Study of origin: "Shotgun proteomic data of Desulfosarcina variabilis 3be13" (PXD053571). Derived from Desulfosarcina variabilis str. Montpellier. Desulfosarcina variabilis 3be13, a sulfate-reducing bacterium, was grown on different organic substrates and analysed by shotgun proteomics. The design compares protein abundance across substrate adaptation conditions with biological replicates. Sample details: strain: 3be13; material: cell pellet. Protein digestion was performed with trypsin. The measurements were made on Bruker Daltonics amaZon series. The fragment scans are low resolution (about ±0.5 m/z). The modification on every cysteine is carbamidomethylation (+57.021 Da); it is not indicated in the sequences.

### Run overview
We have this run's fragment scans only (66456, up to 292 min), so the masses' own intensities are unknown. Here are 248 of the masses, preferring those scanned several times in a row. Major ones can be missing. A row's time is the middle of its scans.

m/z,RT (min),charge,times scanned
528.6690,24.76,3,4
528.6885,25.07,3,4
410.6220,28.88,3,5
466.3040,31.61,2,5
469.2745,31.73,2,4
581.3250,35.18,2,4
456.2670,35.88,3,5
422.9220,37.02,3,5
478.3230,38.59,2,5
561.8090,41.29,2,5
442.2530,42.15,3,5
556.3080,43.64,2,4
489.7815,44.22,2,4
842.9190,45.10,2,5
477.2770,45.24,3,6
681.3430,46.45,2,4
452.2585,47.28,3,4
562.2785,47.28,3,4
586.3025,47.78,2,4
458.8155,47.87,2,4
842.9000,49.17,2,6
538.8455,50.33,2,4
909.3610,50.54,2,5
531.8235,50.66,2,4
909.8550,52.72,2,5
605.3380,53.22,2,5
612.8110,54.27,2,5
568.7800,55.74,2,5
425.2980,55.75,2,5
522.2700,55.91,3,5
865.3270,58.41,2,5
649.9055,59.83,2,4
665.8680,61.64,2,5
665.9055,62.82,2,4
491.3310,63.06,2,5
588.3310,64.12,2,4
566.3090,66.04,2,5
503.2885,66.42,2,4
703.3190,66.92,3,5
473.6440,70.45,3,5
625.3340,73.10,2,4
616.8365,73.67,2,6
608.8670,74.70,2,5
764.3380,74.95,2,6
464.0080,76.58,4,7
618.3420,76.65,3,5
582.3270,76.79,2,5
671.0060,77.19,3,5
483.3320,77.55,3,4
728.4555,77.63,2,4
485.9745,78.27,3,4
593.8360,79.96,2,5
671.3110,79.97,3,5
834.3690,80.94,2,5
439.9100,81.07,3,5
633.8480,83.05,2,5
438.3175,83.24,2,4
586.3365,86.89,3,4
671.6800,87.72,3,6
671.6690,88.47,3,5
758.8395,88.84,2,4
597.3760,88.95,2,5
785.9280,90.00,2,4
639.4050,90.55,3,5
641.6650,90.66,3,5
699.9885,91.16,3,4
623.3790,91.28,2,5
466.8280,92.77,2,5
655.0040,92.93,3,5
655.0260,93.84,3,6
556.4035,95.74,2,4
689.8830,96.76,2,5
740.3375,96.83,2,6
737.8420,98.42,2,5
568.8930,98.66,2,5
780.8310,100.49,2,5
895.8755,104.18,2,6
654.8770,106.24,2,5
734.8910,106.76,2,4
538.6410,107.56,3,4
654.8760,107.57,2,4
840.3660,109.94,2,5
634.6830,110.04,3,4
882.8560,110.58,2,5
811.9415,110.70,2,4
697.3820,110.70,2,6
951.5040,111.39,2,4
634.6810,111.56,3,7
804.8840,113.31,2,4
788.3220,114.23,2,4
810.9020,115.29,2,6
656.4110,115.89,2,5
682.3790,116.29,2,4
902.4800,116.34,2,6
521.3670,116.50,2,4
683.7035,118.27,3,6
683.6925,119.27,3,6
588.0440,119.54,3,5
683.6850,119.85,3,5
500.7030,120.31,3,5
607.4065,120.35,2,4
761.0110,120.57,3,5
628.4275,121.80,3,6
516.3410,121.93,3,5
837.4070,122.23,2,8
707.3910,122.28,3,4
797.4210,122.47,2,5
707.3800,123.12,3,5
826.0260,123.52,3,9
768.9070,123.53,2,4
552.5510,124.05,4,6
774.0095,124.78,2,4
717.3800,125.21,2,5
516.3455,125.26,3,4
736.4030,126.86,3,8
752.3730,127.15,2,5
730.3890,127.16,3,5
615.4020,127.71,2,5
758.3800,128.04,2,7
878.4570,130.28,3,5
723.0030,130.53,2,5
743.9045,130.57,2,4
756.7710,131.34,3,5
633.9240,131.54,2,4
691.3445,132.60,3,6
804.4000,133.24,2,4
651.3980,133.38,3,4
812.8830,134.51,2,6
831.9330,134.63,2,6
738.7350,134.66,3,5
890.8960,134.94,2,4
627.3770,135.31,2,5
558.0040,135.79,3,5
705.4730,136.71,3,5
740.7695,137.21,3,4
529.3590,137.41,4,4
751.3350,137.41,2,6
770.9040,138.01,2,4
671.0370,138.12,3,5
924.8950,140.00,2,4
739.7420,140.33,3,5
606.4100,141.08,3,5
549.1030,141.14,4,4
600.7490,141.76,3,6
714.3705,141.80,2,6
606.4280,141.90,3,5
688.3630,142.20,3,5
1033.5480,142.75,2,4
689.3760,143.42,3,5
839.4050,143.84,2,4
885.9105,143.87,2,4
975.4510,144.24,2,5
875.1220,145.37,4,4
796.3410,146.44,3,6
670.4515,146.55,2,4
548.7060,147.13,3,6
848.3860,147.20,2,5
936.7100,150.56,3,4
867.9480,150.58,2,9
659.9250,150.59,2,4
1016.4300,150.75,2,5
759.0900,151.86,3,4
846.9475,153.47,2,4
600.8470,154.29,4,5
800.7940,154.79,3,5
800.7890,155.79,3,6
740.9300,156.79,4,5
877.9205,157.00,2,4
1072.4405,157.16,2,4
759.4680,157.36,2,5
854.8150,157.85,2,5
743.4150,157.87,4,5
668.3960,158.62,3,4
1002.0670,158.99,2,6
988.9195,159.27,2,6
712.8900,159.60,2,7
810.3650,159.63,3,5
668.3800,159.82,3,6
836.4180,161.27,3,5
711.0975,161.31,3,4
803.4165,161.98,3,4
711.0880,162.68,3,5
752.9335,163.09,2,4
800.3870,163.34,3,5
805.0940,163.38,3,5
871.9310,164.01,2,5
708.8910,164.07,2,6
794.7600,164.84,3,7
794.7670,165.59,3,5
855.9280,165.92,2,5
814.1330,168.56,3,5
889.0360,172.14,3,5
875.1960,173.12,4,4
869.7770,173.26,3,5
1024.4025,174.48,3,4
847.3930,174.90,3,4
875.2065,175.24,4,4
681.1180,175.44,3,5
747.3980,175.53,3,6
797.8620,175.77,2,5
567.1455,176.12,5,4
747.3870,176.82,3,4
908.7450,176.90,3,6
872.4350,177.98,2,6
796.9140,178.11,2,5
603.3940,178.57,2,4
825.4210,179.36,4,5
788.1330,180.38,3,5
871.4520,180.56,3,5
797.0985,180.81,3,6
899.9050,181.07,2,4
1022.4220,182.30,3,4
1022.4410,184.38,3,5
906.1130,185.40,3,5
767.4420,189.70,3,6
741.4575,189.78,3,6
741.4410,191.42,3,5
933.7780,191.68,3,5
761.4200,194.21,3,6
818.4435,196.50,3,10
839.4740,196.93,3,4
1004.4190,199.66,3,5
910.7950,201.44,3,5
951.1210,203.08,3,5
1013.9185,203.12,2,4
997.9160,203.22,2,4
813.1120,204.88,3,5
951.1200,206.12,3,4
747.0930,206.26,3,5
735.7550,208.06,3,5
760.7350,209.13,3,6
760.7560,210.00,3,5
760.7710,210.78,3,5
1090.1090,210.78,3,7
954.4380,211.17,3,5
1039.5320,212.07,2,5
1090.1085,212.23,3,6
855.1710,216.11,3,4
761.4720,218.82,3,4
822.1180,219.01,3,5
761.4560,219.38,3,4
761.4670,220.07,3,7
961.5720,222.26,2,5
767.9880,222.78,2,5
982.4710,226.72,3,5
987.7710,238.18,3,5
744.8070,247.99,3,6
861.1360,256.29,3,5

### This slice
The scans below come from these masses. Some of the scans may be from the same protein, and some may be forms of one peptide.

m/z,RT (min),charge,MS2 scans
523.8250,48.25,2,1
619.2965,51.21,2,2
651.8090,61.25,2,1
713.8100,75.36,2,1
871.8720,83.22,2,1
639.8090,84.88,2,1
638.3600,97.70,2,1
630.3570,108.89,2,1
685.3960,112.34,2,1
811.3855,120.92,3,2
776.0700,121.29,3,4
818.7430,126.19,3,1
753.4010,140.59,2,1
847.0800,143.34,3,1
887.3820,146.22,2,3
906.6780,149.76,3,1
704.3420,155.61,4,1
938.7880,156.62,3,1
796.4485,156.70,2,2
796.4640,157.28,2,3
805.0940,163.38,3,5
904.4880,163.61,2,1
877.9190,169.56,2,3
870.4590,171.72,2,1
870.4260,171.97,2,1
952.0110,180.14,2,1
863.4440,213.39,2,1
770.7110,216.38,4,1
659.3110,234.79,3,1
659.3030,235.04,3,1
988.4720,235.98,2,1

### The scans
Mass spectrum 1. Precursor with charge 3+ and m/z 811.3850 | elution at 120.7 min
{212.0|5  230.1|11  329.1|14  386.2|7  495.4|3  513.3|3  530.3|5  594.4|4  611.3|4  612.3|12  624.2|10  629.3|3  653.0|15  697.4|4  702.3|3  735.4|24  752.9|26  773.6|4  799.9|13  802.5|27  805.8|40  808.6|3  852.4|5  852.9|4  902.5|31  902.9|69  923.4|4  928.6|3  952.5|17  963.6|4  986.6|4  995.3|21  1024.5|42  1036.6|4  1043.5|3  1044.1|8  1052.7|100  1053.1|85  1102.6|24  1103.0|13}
Fragment matches:
mz,ion
624.2,y10^2
653.0,y11^2 +G
752.9,y13^2 +TV
802.5,y14^2 +V
902.9,y16^2 +TV
1052.7,y20^2
735.4,y21^3 +V
230.1,b2 +DN
329.1,b3 +V
386.2,b4 +G
530.3,b6 +GS
629.3,b7 +V
928.6,b10 +TVV
212.0,b2-H2O
513.3,b6-NH3
611.3,b7-H2O
612.3,b7-NH3
995.3,b20^2 or y18^2
805.8,parent-H2O^3
Likeliest peptide: DNVGGSVTVVTVGDDESEEVLRR, 0.99
Source protein: Electron transfer flavoprotein subunit beta (DSCO28_67820, A0A5K8A1B0, Desulfosarcina ovata)

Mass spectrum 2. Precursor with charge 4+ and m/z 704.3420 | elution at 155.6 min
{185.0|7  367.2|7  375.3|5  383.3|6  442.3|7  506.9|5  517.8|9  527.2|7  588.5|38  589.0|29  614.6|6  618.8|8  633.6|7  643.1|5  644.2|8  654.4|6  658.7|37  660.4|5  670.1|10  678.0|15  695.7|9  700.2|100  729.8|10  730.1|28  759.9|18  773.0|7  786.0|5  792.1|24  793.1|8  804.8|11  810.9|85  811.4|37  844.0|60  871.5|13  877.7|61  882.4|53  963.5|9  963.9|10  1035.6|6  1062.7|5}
Fragment matches:
mz,ion
614.6,y10^2
759.9,y12^2 +YQ
882.4,y14^2 +PF
588.5,y14^3
963.9,y15^2 +Y
729.8,y17^3 +TC
773.0,y18^3 +E
792.1,y19^3 +G
810.9,y20^3 +G
844.0,y21^3 +V
877.7,y22^3 +T
185.0,b2 +AI
442.3,b5 +TVG
804.8,y20-H2O^3
367.2,b4-H2O
871.5,b9-H2O or y22-H2O^3
700.2,parent-H2O^4
Likeliest peptide: AITVGGETCYPFYQFEGEMPHKPR, 0.99
Source protein: a variant or close relative of CO dehydrogenase/acetyl-CoA synthase delta subunit TIM barrel domain-containing protein (DSCO28_59750, A0A5K7ZYR5, Desulfosarcina ovata)

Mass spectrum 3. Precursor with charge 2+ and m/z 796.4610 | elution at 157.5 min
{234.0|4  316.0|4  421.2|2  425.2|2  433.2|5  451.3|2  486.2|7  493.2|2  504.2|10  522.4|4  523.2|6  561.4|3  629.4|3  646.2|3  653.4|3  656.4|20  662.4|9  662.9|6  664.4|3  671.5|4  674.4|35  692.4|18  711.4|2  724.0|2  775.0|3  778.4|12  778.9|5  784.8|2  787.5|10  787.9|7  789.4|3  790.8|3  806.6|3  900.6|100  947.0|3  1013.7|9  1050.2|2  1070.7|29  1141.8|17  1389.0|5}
Fragment matches:
mz,ion
900.6,y8
1013.7,y9 +I
1070.7,y10 +G
1141.8,y11 +A
671.5,y13^2 +TV
451.3,b4
522.4,b5 +A
692.4,b7 +GI
789.4,b8 +P
662.4,y13-H2O^2
433.2,b4-H2O
504.2,b5-H2O
561.4,b6-H2O
674.4,b7-H2O
664.4,a7
787.5,parent-H2O^2
Likeliest peptide: YSTVAGIPITELISK, 0.99
Source protein: Malate dehydrogenase (mdh, A0A5K7YYW5, Desulfosarcina widdelii)

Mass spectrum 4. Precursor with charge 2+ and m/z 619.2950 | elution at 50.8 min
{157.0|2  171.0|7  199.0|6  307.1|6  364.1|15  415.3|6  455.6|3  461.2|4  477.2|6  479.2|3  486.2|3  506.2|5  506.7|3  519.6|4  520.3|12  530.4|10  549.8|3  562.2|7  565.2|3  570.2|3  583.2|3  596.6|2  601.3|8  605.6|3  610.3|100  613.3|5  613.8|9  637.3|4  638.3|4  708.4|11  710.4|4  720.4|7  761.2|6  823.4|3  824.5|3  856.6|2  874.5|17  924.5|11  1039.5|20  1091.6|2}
Fragment matches:
mz,ion
307.1,y2 +CK
364.1,y3 +G
477.2,y4 +I
637.3,y5 +C
708.4,y6 +A
823.4,y7 +D
924.5,y8 +T
1039.5,y9 +D
520.3,y9^2
415.3,b4
530.4,b5 +D
601.3,b6 +A
761.2,b7 +C
874.5,b8 +I
1091.6,b10 +GC
583.2,b6-H2O
856.6,b8-H2O
610.3,parent-H2O^2
Likeliest peptide: VVDTDACIGCK, 0.99
Source protein: Indolepyruvate oxidoreductase subunit IorA (iorA-1_3, A0A5K7ZVF3, Desulfosarcina ovata)

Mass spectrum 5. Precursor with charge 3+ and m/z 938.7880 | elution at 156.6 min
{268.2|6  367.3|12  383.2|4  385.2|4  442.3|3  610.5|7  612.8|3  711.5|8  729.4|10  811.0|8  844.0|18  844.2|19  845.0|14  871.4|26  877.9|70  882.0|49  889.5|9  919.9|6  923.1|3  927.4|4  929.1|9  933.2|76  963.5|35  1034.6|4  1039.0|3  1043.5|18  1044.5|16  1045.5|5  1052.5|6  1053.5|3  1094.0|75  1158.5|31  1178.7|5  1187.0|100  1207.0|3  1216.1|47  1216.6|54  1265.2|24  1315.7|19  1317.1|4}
Same neutral mass as scan 2, in a different charge state. The peaks in common include that scan's b5, y14^2, y15^2, y20^3, y21^3 and y22^3.
Fragment matches:
mz,ion
882.0,y14^2
963.5,y15^2 +Y
1043.5,y16^2 +C
1094.0,y17^2 +T
1158.5,y18^2 +E
1187.0,y19^2 +G
811.0,y20^3 +G
1265.2,y21^2 +V
844.0,y21^3
1315.7,y22^2 +T
877.9,y22^3
385.2,b4
442.3,b5 +G
729.4,b8 +GET
889.5,b9 +C
1052.5,b10 +Y
268.2,b3-H2O
367.3,b4-H2O
610.5,b7-H2O
711.5,b8-H2O
871.4,b9-H2O
1053.5,b10 13C
Likeliest peptide: AITVGGETCYPFYQFEGEMPHKPR, 0.90
Source protein: a variant or close relative of CO dehydrogenase/acetyl-CoA synthase delta subunit TIM barrel domain-containing protein (DSCO28_59750, A0A5K7ZYR5, Desulfosarcina ovata)

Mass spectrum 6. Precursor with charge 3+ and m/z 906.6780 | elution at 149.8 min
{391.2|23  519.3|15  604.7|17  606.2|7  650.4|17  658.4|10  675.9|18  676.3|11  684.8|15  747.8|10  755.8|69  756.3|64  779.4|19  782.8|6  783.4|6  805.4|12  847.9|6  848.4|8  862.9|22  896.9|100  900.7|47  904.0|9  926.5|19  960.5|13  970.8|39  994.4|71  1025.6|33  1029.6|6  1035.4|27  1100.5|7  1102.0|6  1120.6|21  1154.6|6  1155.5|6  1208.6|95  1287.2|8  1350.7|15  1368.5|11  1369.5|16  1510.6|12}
Fragment matches:
mz,ion
391.2,y3 +DEK
519.3,y4 +Q
650.4,y5 +M
779.4,y6 +E
926.5,y7 +F
1025.6,y8 +V
1154.6,y9 +E
1350.7,y11 +PV
1510.6,y12 +C
755.8,y12^2
805.4,y13^2 +V
862.9,y14^2 +D
606.2,b5
994.4,b8 +ECV
1208.6,b10 +DV
1368.5,b11 +C
684.8,b11^2
782.8,b13^2 +PV
896.9,b15^2 +EV
970.8,b16^2 +F
1100.5,b18^2 +EM
675.9,y11^2 or b11-H2O^2
900.7,parent-H2O^3
Likeliest peptide: CVGCEECVDVCPVEVFEMQDEK, 0.99
Source protein: Ferredoxin (DSCW_63490, A0A5K7ZA72, Desulfosarcina widdelii)

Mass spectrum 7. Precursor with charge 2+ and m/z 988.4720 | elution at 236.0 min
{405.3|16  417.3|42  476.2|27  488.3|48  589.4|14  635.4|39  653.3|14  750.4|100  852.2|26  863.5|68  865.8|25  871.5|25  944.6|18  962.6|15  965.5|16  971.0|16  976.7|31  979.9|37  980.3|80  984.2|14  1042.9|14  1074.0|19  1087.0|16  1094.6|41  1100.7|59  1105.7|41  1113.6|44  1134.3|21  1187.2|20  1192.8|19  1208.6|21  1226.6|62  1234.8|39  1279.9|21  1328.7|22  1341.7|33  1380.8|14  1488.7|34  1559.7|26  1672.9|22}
Fragment matches:
mz,ion
417.3,y3 +IER
488.3,y4 +A
635.4,y5 +F
750.4,y6 +D
863.5,y7 +L
976.7,y8 +I
1105.7,y9 +E
1234.8,y10 +E
871.5,b7
1113.6,b9 +EI
1226.6,b10 +L
1341.7,b11 +D
1488.7,b12 +F
1559.7,b13 +A
1672.9,b14 +I
1208.6,b10-H2O
979.9,parent-H2O^2
980.3,parent-NH3^2
Likeliest peptide: MNFN[Deamidated]SFEEILDFAIER, 0.65; or MN[Deamidated]FNSFEEILDFAIER, 0.20
Source protein: Rubrerythrin (DSCO28_35870, A0A5K7ZS36, Desulfosarcina ovata)

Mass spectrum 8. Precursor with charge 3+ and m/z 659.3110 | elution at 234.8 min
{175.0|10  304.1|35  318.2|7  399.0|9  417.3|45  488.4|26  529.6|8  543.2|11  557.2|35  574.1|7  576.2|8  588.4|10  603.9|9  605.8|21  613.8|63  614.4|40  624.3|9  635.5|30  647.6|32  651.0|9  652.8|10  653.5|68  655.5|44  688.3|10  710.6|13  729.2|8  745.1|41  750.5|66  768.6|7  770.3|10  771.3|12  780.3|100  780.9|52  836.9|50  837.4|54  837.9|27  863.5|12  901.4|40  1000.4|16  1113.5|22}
Fragment matches:
mz,ion
304.1,y2 +ER
417.3,y3 +I
488.4,y4 +A
635.5,y5 +F
318.2,y5^2
750.5,y6 +D
863.5,y7 +L
1000.4,b8
1113.5,b9 +I
557.2,b9^2
613.8,b10^2 +L
745.1,b12^2 +DF
780.3,b13^2 +A
836.9,b14^2 +I
901.4,b15^2 +E
771.3,b13-H2O^2
653.5,parent-H2O^3
Likeliest peptide: MN[Deamidated]FNSFEEILDFAIER, 0.65; or MNFN[Deamidated]SFEEILDFAIER, 0.25
Source protein: Rubrerythrin (DSCO28_35870, A0A5K7ZS36, Desulfosarcina ovata)

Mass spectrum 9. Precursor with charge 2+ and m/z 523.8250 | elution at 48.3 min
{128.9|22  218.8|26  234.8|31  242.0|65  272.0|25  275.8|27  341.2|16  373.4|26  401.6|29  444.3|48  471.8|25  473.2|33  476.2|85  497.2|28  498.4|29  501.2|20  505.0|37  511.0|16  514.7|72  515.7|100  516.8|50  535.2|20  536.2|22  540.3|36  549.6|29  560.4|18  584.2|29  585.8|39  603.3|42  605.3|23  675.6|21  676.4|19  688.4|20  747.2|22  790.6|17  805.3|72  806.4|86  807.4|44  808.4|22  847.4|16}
Fragment matches: -
Likeliest peptide: no peptide assigned

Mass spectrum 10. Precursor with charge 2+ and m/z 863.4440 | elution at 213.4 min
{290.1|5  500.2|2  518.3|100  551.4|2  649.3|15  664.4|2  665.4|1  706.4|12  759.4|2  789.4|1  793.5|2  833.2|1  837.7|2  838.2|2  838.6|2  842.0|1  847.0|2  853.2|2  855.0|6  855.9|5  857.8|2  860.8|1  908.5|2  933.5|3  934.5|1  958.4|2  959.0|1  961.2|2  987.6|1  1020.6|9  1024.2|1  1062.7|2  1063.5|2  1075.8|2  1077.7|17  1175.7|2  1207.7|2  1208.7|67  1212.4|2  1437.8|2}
Fragment matches:
mz,ion
290.1,y2 +DR
518.3,y4 +PM
649.3,y5 +M
706.4,y6 +G
933.5,y8 +NL
551.4,b5
664.4,b6 +L
793.5,b7 +E
1020.6,b9 +NL
1077.7,b10 +G
1208.7,b11 +M
934.5,y8 13C
Likeliest peptide: [Gln->pyro-Glu]-QVNILLENLGMPMDR, 0.99
Source protein: CO dehydrogenase/acetyl-CoA synthase delta subunit TIM barrel domain-containing protein (DSCO28_59750, A0A5K7ZYR5, Desulfosarcina ovata)

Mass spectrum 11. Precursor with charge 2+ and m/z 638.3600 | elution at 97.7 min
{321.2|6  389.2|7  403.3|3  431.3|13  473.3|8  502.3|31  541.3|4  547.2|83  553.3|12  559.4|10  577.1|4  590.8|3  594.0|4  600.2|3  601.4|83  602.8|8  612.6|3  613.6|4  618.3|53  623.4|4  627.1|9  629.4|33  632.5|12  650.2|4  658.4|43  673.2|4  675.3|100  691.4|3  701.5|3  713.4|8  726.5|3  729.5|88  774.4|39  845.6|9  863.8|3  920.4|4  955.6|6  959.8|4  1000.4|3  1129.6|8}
Fragment matches:
mz,ion
321.2,y3 +SSK
547.2,y5 +PE
618.3,y6 +A
675.3,y7 +G
774.4,y8 +V
845.6,y9 +A
553.3,y11^2 +FL
602.8,y12^2 +V
431.3,b4
502.3,b5 +A
601.4,b6 +V
658.4,b7 +G
729.5,b8 +A
955.6,b10 +PE
1129.6,b12 +SS
403.3,a4
701.5,a8
629.4,parent-H2O^2
Likeliest peptide: AVFLAVGAPESSK, 0.99
Source protein: NADPH-Fe(3+) oxidoreductase subunit beta (sfrB, A0A5K7ZW86, Desulfosarcina ovata)

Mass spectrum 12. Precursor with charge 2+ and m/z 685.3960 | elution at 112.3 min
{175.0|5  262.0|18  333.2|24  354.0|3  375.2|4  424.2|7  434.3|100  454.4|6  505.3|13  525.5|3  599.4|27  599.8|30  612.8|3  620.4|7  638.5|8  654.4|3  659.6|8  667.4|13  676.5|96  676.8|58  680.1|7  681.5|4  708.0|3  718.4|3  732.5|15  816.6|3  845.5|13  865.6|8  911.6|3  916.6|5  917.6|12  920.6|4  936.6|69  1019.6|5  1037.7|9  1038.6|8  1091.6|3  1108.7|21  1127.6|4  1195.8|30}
Fragment matches:
mz,ion
262.0,y2 +SR
333.2,y3 +A
434.3,y4 +T
505.3,y5 +A
732.5,y7 +NI
845.5,y8 +L
916.6,y9 +A
599.8,y12^2 +PAL
454.4,b5
525.5,b6 +A
638.5,b7 +L
865.6,b9 +NI
936.6,b10 +A
1037.7,b11 +T
1108.7,b12 +A
1195.8,b13 +S
620.4,b7-H2O
1019.6,b11-H2O
1091.6,b12-NH3
676.5,parent-H2O^2
Likeliest peptide: ATPALALNIATASR, 0.99
Source protein: Aldehyde ferredoxin oxidoreductase (DSCO28_64890, A0A5K8A096, Desulfosarcina ovata)

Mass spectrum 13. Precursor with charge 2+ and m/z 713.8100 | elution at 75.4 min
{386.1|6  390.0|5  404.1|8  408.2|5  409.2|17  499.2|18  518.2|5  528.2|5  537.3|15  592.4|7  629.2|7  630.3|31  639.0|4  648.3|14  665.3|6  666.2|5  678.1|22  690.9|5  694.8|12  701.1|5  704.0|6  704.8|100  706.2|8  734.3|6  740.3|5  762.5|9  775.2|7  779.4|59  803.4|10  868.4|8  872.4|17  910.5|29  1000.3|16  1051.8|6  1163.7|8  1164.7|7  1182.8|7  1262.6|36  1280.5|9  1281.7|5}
Fragment matches:
mz,ion
409.2,y3 +YVK
537.3,y4 +Q
665.3,y5 +Q
779.4,y6 +N
910.5,y7 +M
592.4,y9^2 +CL
404.1,b3 +ENC
648.3,b5 +LM
1280.5,b10
386.1,b3-H2O
499.2,b4-H2O
630.3,b5-H2O
872.4,b7-H2O
1000.3,b8-H2O
1262.6,b10-H2O
734.3,a6
762.5,y6-NH3 or b6
704.8,parent-H2O^2
Likeliest peptide: ENCLMNQQYVK, 0.99
Source protein: Elongation factor Ts (tsf, A0A5K8A263, Desulfosarcina ovata)

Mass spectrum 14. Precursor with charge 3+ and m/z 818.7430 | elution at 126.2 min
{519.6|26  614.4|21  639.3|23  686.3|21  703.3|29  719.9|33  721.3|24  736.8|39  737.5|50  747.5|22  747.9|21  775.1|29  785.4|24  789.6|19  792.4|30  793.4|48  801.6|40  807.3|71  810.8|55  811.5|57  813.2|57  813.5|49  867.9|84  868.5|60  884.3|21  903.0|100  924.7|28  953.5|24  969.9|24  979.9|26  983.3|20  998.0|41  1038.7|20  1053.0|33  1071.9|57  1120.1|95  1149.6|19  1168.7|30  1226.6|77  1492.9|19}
Fragment matches:
mz,ion
519.6,y9^2
867.9,y16^2
903.0,y17^2 +A
953.5,y18^2 +T
1120.1,y21^2 +VFS
721.3,b7
792.4,b8 +A
1149.6,b11 +DNQ
983.3,b19^2
703.3,b7-H2O
868.5,b17-H2O^2
1038.7,y9 or b20-H2O^2
813.2,parent-H2O^3
Likeliest peptide: SQVFSTAADNQPAVSIHVLQGER, 0.90
Source protein: Chaperone protein DnaK (dnaK_3, A0A5K7ZYZ3, Desulfosarcina ovata)

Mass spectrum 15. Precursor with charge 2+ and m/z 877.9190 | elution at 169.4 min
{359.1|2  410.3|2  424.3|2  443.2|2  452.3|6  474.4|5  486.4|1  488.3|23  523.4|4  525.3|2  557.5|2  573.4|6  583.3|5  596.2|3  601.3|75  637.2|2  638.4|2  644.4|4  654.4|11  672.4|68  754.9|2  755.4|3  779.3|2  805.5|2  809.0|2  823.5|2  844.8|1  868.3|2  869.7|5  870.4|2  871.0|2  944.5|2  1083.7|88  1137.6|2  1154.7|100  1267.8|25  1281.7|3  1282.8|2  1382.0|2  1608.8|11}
Fragment matches:
mz,ion
474.4,y4
823.5,y7 +DAY
1083.7,y9 +PY
1154.7,y10 +A
1267.8,y11 +I
754.9,y14^2 +AGL
488.3,b5
601.3,b6 +I
672.4,b7 +A
1281.7,b12
1608.8,b15 +DLV
805.5,y7-H2O
1137.6,y10-NH3
583.3,b6-H2O
654.4,b7-H2O
573.4,a6
644.4,a7
1282.8,b12 13C
Likeliest peptide: DMAGLIAPYDAYDLVK, 0.99
Source protein: Pyruvate carboxylase (DSCO28_41580, A0A5K7ZTR6, Desulfosarcina ovata)

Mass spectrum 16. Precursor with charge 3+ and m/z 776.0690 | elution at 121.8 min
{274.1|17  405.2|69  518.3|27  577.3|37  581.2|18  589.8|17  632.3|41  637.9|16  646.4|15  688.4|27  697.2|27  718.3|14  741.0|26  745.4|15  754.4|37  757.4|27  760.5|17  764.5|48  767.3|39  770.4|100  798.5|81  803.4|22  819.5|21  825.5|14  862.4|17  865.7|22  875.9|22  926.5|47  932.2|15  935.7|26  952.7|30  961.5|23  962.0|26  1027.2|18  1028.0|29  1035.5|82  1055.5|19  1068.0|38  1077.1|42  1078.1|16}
Fragment matches:
mz,ion
274.1,y2 +VR
405.2,y3 +M
577.3,y5 +TA
819.5,y7 +NQ
1035.5,y9 +TD
518.3,y9^2
632.3,y11^2 +NI
589.8,b12^2
646.4,b13^2 +I
697.2,b14^2 +T
754.4,b15^2 +D
875.9,b17^2 +NQ
962.0,b19^2 +TA
1027.2,b20^2 +M
745.4,b15-H2O^2
952.7,b19-H2O^2
770.4,parent-H2O^3
Likeliest peptide: AKPLVGNVDAVNITDNQTAMVR, 0.90
Source protein: Methylenetetrahydrofolate reductase (DSCO28_32230, A0A5K7ZPP3, Desulfosarcina ovata)

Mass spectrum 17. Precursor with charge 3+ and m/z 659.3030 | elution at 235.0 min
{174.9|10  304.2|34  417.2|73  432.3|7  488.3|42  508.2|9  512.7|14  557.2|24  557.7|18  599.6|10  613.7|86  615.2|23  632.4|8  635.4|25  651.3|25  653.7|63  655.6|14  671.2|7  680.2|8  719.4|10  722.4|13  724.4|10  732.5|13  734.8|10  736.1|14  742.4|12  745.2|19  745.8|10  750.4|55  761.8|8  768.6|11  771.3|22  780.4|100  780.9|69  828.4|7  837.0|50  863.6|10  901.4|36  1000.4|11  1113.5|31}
Fragment matches:
mz,ion
304.2,y2 +ER
417.2,y3 +I
488.3,y4 +A
635.4,y5 +F
750.4,y6 +D
863.6,y7 +L
432.3,y7^2
734.8,y12^2
508.2,b4
742.4,b6 +SF
1000.4,b8 +EE
1113.5,b9 +I
557.2,b9^2
613.7,b10^2 +L
671.2,b11^2 +D
745.2,b12^2 +F
780.4,b13^2 +A
837.0,b14^2 +I
901.4,b15^2 +E
736.1,b12-H2O^2
771.3,b13-H2O^2
653.7,parent-H2O^3
Likeliest peptide: MN[Deamidated]FNSFEEILDFAIER, 0.70; or MNFN[Deamidated]SFEEILDFAIER, 0.25
Too few site-determining ions to place the modification firmly.
Source protein: Rubrerythrin (DSCO28_35870, A0A5K7ZS36, Desulfosarcina ovata)

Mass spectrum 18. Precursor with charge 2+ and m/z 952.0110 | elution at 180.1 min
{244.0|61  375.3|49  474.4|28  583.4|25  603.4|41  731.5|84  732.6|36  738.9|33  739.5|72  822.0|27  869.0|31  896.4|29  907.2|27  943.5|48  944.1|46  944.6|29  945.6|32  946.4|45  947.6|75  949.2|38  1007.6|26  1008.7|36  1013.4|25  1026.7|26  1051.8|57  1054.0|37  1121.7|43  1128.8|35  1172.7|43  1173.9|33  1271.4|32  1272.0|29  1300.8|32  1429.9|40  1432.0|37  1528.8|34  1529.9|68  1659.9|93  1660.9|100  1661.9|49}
Fragment matches:
mz,ion
375.3,y3 +MPK
474.4,y4 +V
603.4,y5 +E
731.5,y6 +K
1007.6,y8 +FE
739.5,y12^2
896.4,b8
1172.7,b10 +FE
1300.8,b11 +K
1429.9,b12 +E
1528.8,b13 +V
1659.9,b14 +M
1026.7,b9-NH3
732.6,y6 13C
1660.9,b14 13C
Likeliest peptide: LLAQIN[Deamidated]EIFEKEVMPK, 0.45; or LLAQ[Deamidated]INEIFEKEVMPK, 0.30
Too few site-determining ions to place the modification firmly.
Source protein: Pyruvate carboxylase (DSCO28_41580, A0A5K7ZTR6, Desulfosarcina ovata), if the peptide is right

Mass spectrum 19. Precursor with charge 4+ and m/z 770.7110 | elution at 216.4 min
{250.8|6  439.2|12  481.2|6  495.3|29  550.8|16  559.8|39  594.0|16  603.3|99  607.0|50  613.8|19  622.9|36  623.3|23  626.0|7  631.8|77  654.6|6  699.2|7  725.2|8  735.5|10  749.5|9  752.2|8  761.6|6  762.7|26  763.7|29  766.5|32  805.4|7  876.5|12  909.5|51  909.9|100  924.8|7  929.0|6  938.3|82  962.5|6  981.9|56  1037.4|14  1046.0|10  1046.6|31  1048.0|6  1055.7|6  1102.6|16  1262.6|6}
Fragment matches: -
Likeliest peptide: not identified

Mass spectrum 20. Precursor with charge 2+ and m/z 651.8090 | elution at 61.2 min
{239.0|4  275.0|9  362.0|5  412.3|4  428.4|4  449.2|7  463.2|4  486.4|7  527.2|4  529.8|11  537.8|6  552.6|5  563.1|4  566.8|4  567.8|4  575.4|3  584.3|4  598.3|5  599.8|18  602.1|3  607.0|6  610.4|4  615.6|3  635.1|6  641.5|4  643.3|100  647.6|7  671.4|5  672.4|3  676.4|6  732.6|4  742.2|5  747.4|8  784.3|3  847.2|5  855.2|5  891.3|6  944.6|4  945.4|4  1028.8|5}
Fragment matches:
mz,ion
275.0,y2 +QK
412.3,y3 +H
527.2,y4 +D
584.3,y5 +G
671.4,y6 +S
784.3,y7 +L
891.3,b8
Likeliest peptide: NMLCLSGDHQK, 0.99
Source protein: Methylenetetrahydrofolate reductase (DSCW_42070, A0A5K7Z7R8, Desulfosarcina widdelii)

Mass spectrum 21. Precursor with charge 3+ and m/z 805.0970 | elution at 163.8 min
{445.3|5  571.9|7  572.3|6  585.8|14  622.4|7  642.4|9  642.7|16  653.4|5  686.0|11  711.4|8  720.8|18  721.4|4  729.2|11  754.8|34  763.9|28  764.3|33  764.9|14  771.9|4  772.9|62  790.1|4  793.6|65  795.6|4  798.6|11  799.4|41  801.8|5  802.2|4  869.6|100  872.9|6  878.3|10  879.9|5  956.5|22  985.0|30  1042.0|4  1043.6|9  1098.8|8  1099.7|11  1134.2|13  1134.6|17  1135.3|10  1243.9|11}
Fragment matches:
mz,ion
445.3,y4
869.6,y8
956.5,y9 +S
1043.6,y10 +S
1243.9,y12 +IS
622.4,y12^2
572.3,b7
585.8,b13^2
642.7,b14^2 +I
686.0,b15^2 +S
729.2,b16^2 +S
772.9,b17^2 +S
878.3,b19^2 +PI
985.0,b21^2 +DV
1042.0,b22^2 +N
1098.8,b23^2 +L
1134.6,b24^2 +A
763.9,b17-H2O^2
799.4,parent-H2O^3
Likeliest peptide: GIGAAAMGYGHAIISSSPIDVNLAK, 0.99
Source protein: CO dehydrogenase/acetyl-CoA synthase delta subunit TIM barrel domain-containing protein (DSCO28_59750, A0A5K7ZYR5, Desulfosarcina ovata)

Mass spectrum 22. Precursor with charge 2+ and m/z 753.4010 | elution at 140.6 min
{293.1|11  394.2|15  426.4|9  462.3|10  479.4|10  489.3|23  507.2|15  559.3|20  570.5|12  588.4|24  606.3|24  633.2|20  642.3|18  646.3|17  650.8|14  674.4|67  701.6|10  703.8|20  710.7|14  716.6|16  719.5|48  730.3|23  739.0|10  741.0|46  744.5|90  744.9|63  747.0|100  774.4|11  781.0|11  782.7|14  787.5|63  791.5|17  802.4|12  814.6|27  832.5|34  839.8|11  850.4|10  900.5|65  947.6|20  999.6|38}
Fragment matches:
mz,ion
462.3,y4
559.3,y5 +P
674.4,y6 +D
787.5,y7 +L
900.5,y8 +I
999.6,y9 +V
293.1,b2 +YE
394.2,b3 +T
507.2,b4 +I
606.3,b5 +V
719.5,b6 +I
832.5,b7 +L
947.6,b8 +D
489.3,b4-H2O
588.4,b5-H2O
814.6,b7-H2O
479.4,a4
744.5,parent-H2O^2
Likeliest peptide: YETIVILDPDLSK, 0.95
Source protein: Small ribosomal subunit protein bS6 (rpsF, A0A5K7ZQE2, Desulfosarcina ovata)

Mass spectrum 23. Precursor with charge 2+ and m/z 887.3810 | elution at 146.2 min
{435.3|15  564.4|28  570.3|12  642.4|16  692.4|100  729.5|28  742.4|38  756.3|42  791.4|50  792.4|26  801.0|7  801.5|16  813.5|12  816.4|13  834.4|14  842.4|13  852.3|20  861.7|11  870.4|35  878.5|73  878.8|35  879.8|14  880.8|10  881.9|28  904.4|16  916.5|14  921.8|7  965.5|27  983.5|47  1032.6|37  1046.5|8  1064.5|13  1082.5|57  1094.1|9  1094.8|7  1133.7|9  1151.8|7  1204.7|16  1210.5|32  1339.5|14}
Fragment matches:
mz,ion
435.3,y3 +MER
564.4,y4 +E
692.4,y5 +Q
791.4,y6 +V
904.4,y7 +L
1032.6,y9 +GA
1204.7,y11 +GD
756.3,y13^2 +FC
570.3,b4
742.4,b6 +GD
870.4,b8 +GA
983.5,b9 +L
1082.5,b10 +V
1210.5,b11 +Q
1339.5,b12 +E
852.3,b8-H2O
965.5,b9-H2O
1064.5,b10-H2O
842.4,a8
878.5,parent-H2O^2
792.4,y6 13C
Likeliest peptide: FDFCGDGALVQEMER, 0.99
Source protein: Small ribosomal subunit protein bS6 (rpsF, A0A5K7ZQE2, Desulfosarcina ovata)

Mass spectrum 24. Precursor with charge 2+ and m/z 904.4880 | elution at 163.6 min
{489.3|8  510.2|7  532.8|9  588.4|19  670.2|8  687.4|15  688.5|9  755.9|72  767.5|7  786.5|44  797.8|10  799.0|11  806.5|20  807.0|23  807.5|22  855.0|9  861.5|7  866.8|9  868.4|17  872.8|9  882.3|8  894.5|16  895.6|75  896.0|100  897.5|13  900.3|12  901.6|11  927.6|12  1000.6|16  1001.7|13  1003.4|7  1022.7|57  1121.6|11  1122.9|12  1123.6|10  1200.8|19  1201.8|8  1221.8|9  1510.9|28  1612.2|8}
Fragment matches:
mz,ion
489.3,y4
588.4,y5 +V
687.4,y6 +V
786.5,y7 +V
901.6,y8 +D
1000.6,y9 +V
1200.8,y11 +SI
1510.9,y14 +PNV
755.9,y14^2
806.5,y15^2 +T
855.0,y16^2 +P
1022.7,b10
1121.6,b11 +V
895.6,parent-H2O^2
1001.7,y9 13C
1201.8,y11 13C
Likeliest peptide: VPTPNVSIVDVVVNVEK, 0.99
Source protein: Glyceraldehyde-3-phosphate dehydrogenase (gap, A0A5K7Z5Z4, Desulfosarcina widdelii)

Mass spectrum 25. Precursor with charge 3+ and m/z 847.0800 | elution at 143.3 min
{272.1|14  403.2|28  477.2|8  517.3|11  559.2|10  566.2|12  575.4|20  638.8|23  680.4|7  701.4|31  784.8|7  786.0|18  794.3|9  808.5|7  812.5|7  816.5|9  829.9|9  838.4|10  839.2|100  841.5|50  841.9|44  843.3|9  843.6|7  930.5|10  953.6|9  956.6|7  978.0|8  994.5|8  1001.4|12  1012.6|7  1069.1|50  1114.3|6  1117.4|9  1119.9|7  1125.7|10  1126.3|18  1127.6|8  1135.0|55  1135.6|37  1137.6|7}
Fragment matches:
mz,ion
272.1,y2 +PR
403.2,y3 +M
517.3,y4 +N
680.4,y5 +Y
953.6,y7 +CI
477.2,y7^2
843.3,y13^2
559.2,b11^2
794.3,b15^2
930.5,b17^2 +CI
1069.1,b19^2 +YN
1135.0,b20^2 +M
784.8,b15-H2O^2
1125.7,b20-H2O^2
786.0,y12^2 or y20^3
841.5,parent-H2O^3
Likeliest peptide: LANKIDAGADFIQTQCIYNMPR, 0.90
Source protein: Methylenetetrahydrofolate reductase (DSCW_42070, A0A5K7Z7R8, Desulfosarcina widdelii)

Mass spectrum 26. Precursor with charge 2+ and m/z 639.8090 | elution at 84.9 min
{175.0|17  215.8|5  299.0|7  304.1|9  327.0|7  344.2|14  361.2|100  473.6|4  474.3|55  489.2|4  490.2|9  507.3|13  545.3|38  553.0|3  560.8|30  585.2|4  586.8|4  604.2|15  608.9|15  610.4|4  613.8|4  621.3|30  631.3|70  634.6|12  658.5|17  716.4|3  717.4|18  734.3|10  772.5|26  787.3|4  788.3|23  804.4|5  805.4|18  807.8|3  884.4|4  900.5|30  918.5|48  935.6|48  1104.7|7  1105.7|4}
Fragment matches:
mz,ion
175.0,y1 +R
304.1,y2 +E
361.2,y3 +G
474.3,y4 +L
545.3,y5 +A
658.5,y6 +L
772.5,y7 +N
935.6,y8 +Y
560.8,y10^2 +NA
344.2,b4
507.3,b5 +Y
621.3,b6 +N
734.3,b7 +L
805.4,b8 +A
918.5,b9 +L
1104.7,b11 +GE
327.0,b4-NH3
489.2,b5-H2O
490.2,b5-NH3
604.2,b6-NH3
716.4,b7-H2O
717.4,b7-NH3
787.3,b8-H2O
788.3,b8-NH3
900.5,b9-H2O
631.3,parent-H2O^2
1105.7,b11 13C
Likeliest peptide: GTNAYNLALGER, 0.99
Source protein: Peptidoglycan-associated lipoprotein (pal, A0A5K7ZMN2, Desulfosarcina ovata)

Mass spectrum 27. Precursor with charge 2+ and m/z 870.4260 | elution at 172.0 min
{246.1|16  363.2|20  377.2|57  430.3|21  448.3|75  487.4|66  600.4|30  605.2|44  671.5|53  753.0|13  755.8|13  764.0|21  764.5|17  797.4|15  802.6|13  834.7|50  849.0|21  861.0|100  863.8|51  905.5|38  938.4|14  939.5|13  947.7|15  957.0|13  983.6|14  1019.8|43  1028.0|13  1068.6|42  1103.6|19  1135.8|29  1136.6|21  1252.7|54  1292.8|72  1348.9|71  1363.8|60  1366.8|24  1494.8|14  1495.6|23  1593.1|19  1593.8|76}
Fragment matches:
mz,ion
246.1,y2 +VK
448.3,y4 +AM
802.6,y7 +QLI
1135.8,y10 +DSM
1363.8,y12 +DI
764.0,y13^2 +Y
605.2,b5
938.4,b8 +DSM
1292.8,b11 +QLI
1494.8,b13 +AM
1593.8,b14 +V
430.3,y4-H2O
377.2,y3 or b3
861.0,parent-H2O^2
1136.6,y10 13C
Likeliest peptide: NVYDIDSMQLIAMVK, 0.99
Source protein: Methylenetetrahydrofolate reductase (DSCW_42070, A0A5K7Z7R8, Desulfosarcina widdelii)

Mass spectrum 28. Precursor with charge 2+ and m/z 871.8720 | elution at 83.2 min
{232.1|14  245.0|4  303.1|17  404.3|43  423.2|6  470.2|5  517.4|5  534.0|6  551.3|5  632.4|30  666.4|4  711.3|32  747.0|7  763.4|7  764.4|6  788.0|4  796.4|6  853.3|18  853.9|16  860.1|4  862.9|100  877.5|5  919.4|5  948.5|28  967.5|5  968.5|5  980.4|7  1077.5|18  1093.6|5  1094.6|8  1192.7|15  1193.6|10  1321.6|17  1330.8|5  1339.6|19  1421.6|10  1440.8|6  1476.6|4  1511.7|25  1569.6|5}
Fragment matches:
mz,ion
232.1,y2 +GR
303.1,y3 +A
404.3,y4 +T
517.4,y5 +L
632.4,y6 +D
763.4,y7 +M
877.5,y8 +N
948.5,y9 +A
1077.5,y10 +E
1192.7,y11 +D
1421.6,y13 +TQ
711.3,y13^2
747.0,y14^2 +A
423.2,b4
551.3,b5 +Q
666.4,b6 +D
980.4,b9 +EAN
1339.6,b12 +MDL
1440.8,b13 +T
1511.7,b14 +A
1094.6,b10-NH3
1321.6,b12-H2O
862.9,parent-H2O^2
1193.6,y11 13C
Likeliest peptide: SYATQDEANMDLTAGR, 0.99
Source protein: ABC transporter substrate-binding protein (argT, A0A5K7ZFY0, Desulfosarcina widdelii)

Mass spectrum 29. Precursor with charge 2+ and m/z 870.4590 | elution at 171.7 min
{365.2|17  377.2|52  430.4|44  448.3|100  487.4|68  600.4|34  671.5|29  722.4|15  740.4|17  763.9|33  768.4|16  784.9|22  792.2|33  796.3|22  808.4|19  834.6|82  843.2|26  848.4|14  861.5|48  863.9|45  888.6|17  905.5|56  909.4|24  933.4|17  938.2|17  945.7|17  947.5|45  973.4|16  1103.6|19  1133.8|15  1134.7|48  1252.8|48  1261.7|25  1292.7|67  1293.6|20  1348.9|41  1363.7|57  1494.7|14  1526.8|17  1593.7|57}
Same precursor as scan 27 and at about the same time. Recurring here: scan 27's b11, b13, b14, y4, y12 and y13^2.
Fragment matches:
mz,ion
448.3,y4
933.4,y8
1363.7,y12
1526.8,y13 +Y
763.9,y13^2
1292.7,b11
1494.7,b13 +AM
1593.7,b14 +V
430.4,y4-H2O
377.2,y3 or b3
861.5,parent-H2O^2
1293.6,b11 13C
Likeliest peptide: NVYDIDSMQLIAMVK, 0.99
Source protein: Methylenetetrahydrofolate reductase (DSCW_42070, A0A5K7Z7R8, Desulfosarcina widdelii)

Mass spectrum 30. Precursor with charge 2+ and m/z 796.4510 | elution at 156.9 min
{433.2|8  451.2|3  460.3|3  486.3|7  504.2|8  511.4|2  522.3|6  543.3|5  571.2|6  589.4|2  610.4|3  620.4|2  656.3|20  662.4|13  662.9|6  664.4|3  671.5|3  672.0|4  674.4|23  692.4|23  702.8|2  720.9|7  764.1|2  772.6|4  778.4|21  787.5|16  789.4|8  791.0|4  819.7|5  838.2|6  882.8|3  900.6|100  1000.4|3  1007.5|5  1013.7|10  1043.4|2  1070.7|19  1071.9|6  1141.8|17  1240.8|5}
Same precursor as scan 3. Recurring here: that scan's b5, b7, b8, y8, y9, y10, y11 and y13^2.
Fragment matches:
mz,ion
460.3,y4
589.4,y5 +E
900.6,y8 +PIT
1013.7,y9 +I
1070.7,y10 +G
1141.8,y11 +A
1240.8,y12 +V
671.5,y13^2 +T
451.2,b4
522.3,b5 +A
692.4,b7 +GI
789.4,b8 +P
662.4,y13-H2O^2
433.2,b4-H2O
674.4,b7-H2O
664.4,a7
787.5,parent-H2O^2
1071.9,y10 13C
Likeliest peptide: YSTVAGIPITELISK, 0.99
Source protein: Malate dehydrogenase (mdh, A0A5K7YYW5, Desulfosarcina widdelii)

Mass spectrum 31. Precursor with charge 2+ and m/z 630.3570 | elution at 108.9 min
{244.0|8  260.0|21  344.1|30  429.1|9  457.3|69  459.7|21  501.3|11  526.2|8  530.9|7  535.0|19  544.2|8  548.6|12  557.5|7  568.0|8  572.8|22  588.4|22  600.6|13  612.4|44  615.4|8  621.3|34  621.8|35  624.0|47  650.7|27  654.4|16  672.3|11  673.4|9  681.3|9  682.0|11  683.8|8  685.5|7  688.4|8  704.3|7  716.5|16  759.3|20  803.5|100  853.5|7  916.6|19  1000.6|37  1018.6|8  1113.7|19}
Fragment matches:
mz,ion
260.0,y2 +IK
501.3,y5 +AGI
615.4,y6 +N
716.5,y7 +T
803.5,y8 +S
916.6,y9 +I
572.8,y11^2 +DL
344.1,b3 +DDL
457.3,b4 +I
544.2,b5 +S
759.3,b7 +TN
1000.6,b10 +AGI
1113.7,b11 +I
526.2,b5-H2O
621.8,parent-H2O^2
Likeliest peptide: DDLISTNAGIIK, 0.99
Source protein: Malate dehydrogenase (mdh, A0A5K7YYW5, Desulfosarcina widdelii)

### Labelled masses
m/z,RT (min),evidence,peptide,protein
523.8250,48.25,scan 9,no label,-
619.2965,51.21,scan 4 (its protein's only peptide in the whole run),VVDTDACIGCK,Indolepyruvate oxidoreductase subunit IorA (A0A5K7ZVF3) (rests on one peptide)
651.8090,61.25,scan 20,NMLCLSGDHQK,Methylenetetrahydrofolate reductase (A0A5K7Z7R8)
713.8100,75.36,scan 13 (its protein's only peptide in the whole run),ENCLMNQQYVK,tsf (rests on one peptide)
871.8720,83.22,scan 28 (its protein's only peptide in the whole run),SYATQDEANMDLTAGR,argT (rests on one peptide)
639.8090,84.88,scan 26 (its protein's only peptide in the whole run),GTNAYNLALGER,pal (rests on one peptide)
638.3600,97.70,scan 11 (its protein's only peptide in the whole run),AVFLAVGAPESSK,sfrB (rests on one peptide)
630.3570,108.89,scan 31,DDLISTNAGIIK,mdh
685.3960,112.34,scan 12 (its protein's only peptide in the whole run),ATPALALNIATASR,Aldehyde ferredoxin oxidoreductase (A0A5K8A096) (rests on one peptide)
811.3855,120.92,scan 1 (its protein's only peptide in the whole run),DNVGGSVTVVTVGDDESEEVLRR,Electron transfer flavoprotein subunit beta (A0A5K8A1B0) (rests on one peptide)
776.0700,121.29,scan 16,AKPLVGNVDAVNITDNQTAMVR,Methylenetetrahydrofolate reductase (A0A5K7ZPP3)
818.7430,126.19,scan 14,SQVFSTAADNQPAVSIHVLQGER,Chaperone protein DnaK (A0A5K7ZYZ3)
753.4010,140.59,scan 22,YETIVILDPDLSK,rpsF
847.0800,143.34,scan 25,LANKIDAGADFIQTQCIYNMPR,Methylenetetrahydrofolate reductase (A0A5K7Z7R8)
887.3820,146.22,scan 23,FDFCGDGALVQEMER,rpsF
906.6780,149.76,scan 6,CVGCEECVDVCPVEVFEMQDEK,Ferredoxin (A0A5K7ZA72)
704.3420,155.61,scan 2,AITVGGETCYPFYQFEGEMPHKPR,a variant or close relative of CO dehydrogenase/acetyl-CoA synthase delta subunit TIM barrel domain-containing protein (A0A5K7ZYR5)
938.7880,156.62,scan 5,AITVGGETCYPFYQFEGEMPHKPR,a variant or close relative of CO dehydrogenase/acetyl-CoA synthase delta subunit TIM barrel domain-containing protein (A0A5K7ZYR5)
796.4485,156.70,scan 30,YSTVAGIPITELISK,mdh
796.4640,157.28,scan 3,YSTVAGIPITELISK,mdh
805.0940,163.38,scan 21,GIGAAAMGYGHAIISSSPIDVNLAK,CO dehydrogenase/acetyl-CoA synthase delta subunit TIM barrel domain-containing protein (A0A5K7ZYR5)
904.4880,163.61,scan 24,VPTPNVSIVDVVVNVEK,gap
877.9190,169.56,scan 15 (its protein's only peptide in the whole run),DMAGLIAPYDAYDLVK,Pyruvate carboxylase (A0A5K7ZTR6) (rests on one peptide)
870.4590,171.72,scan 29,NVYDIDSMQLIAMVK,Methylenetetrahydrofolate reductase (A0A5K7Z7R8)
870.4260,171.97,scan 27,NVYDIDSMQLIAMVK,Methylenetetrahydrofolate reductase (A0A5K7Z7R8)
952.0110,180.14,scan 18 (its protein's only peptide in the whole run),LLAQIN[Deamidated]EIFEKEVMPK (only a guess),"Pyruvate carboxylase (A0A5K7ZTR6), if the peptide is right (rests on one peptide)"
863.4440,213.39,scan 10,[Gln->pyro-Glu]-QVNILLENLGMPMDR,CO dehydrogenase/acetyl-CoA synthase delta subunit TIM barrel domain-containing protein (A0A5K7ZYR5)
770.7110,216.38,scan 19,no label,-
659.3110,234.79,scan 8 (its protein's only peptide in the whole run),MN[Deamidated]FNSFEEILDFAIER (uncertain),Rubrerythrin (A0A5K7ZS36) (rests on one peptide)
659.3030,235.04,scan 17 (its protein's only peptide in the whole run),MN[Deamidated]FNSFEEILDFAIER (site uncertain),Rubrerythrin (A0A5K7ZS36) (rests on one peptide)
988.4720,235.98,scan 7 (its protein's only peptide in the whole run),MNFN[Deamidated]SFEEILDFAIER (uncertain),Rubrerythrin (A0A5K7ZS36) (rests on one peptide)

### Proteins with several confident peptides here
- Scans 2, 5, 10 and 21: 3 peptides of CO dehydrogenase/acetyl-CoA synthase delta subunit TIM barrel domain-containing protein (DSCO28_59750, A0A5K7ZYR5, Desulfosarcina ovata) or of its close relatives.
- Scans 3, 30 and 31: 2 peptides of Malate dehydrogenase (mdh, A0A5K7YYW5, Desulfosarcina widdelii). These scans cover residues 89-100 and 185-199 of its 310 residues.
- Scans 20, 25, 27 and 29: 3 peptides of Methylenetetrahydrofolate reductase (DSCW_42070, A0A5K7Z7R8, Desulfosarcina widdelii). These scans cover residues 108-118, 127-141 and 181-202 of its 313 residues.
- Scans 22 and 23: 2 peptides of Small ribosomal subunit protein bS6 (rpsF, A0A5K7ZQE2, Desulfosarcina ovata). These scans cover residues 4-16 and 63-77 of its 139 residues.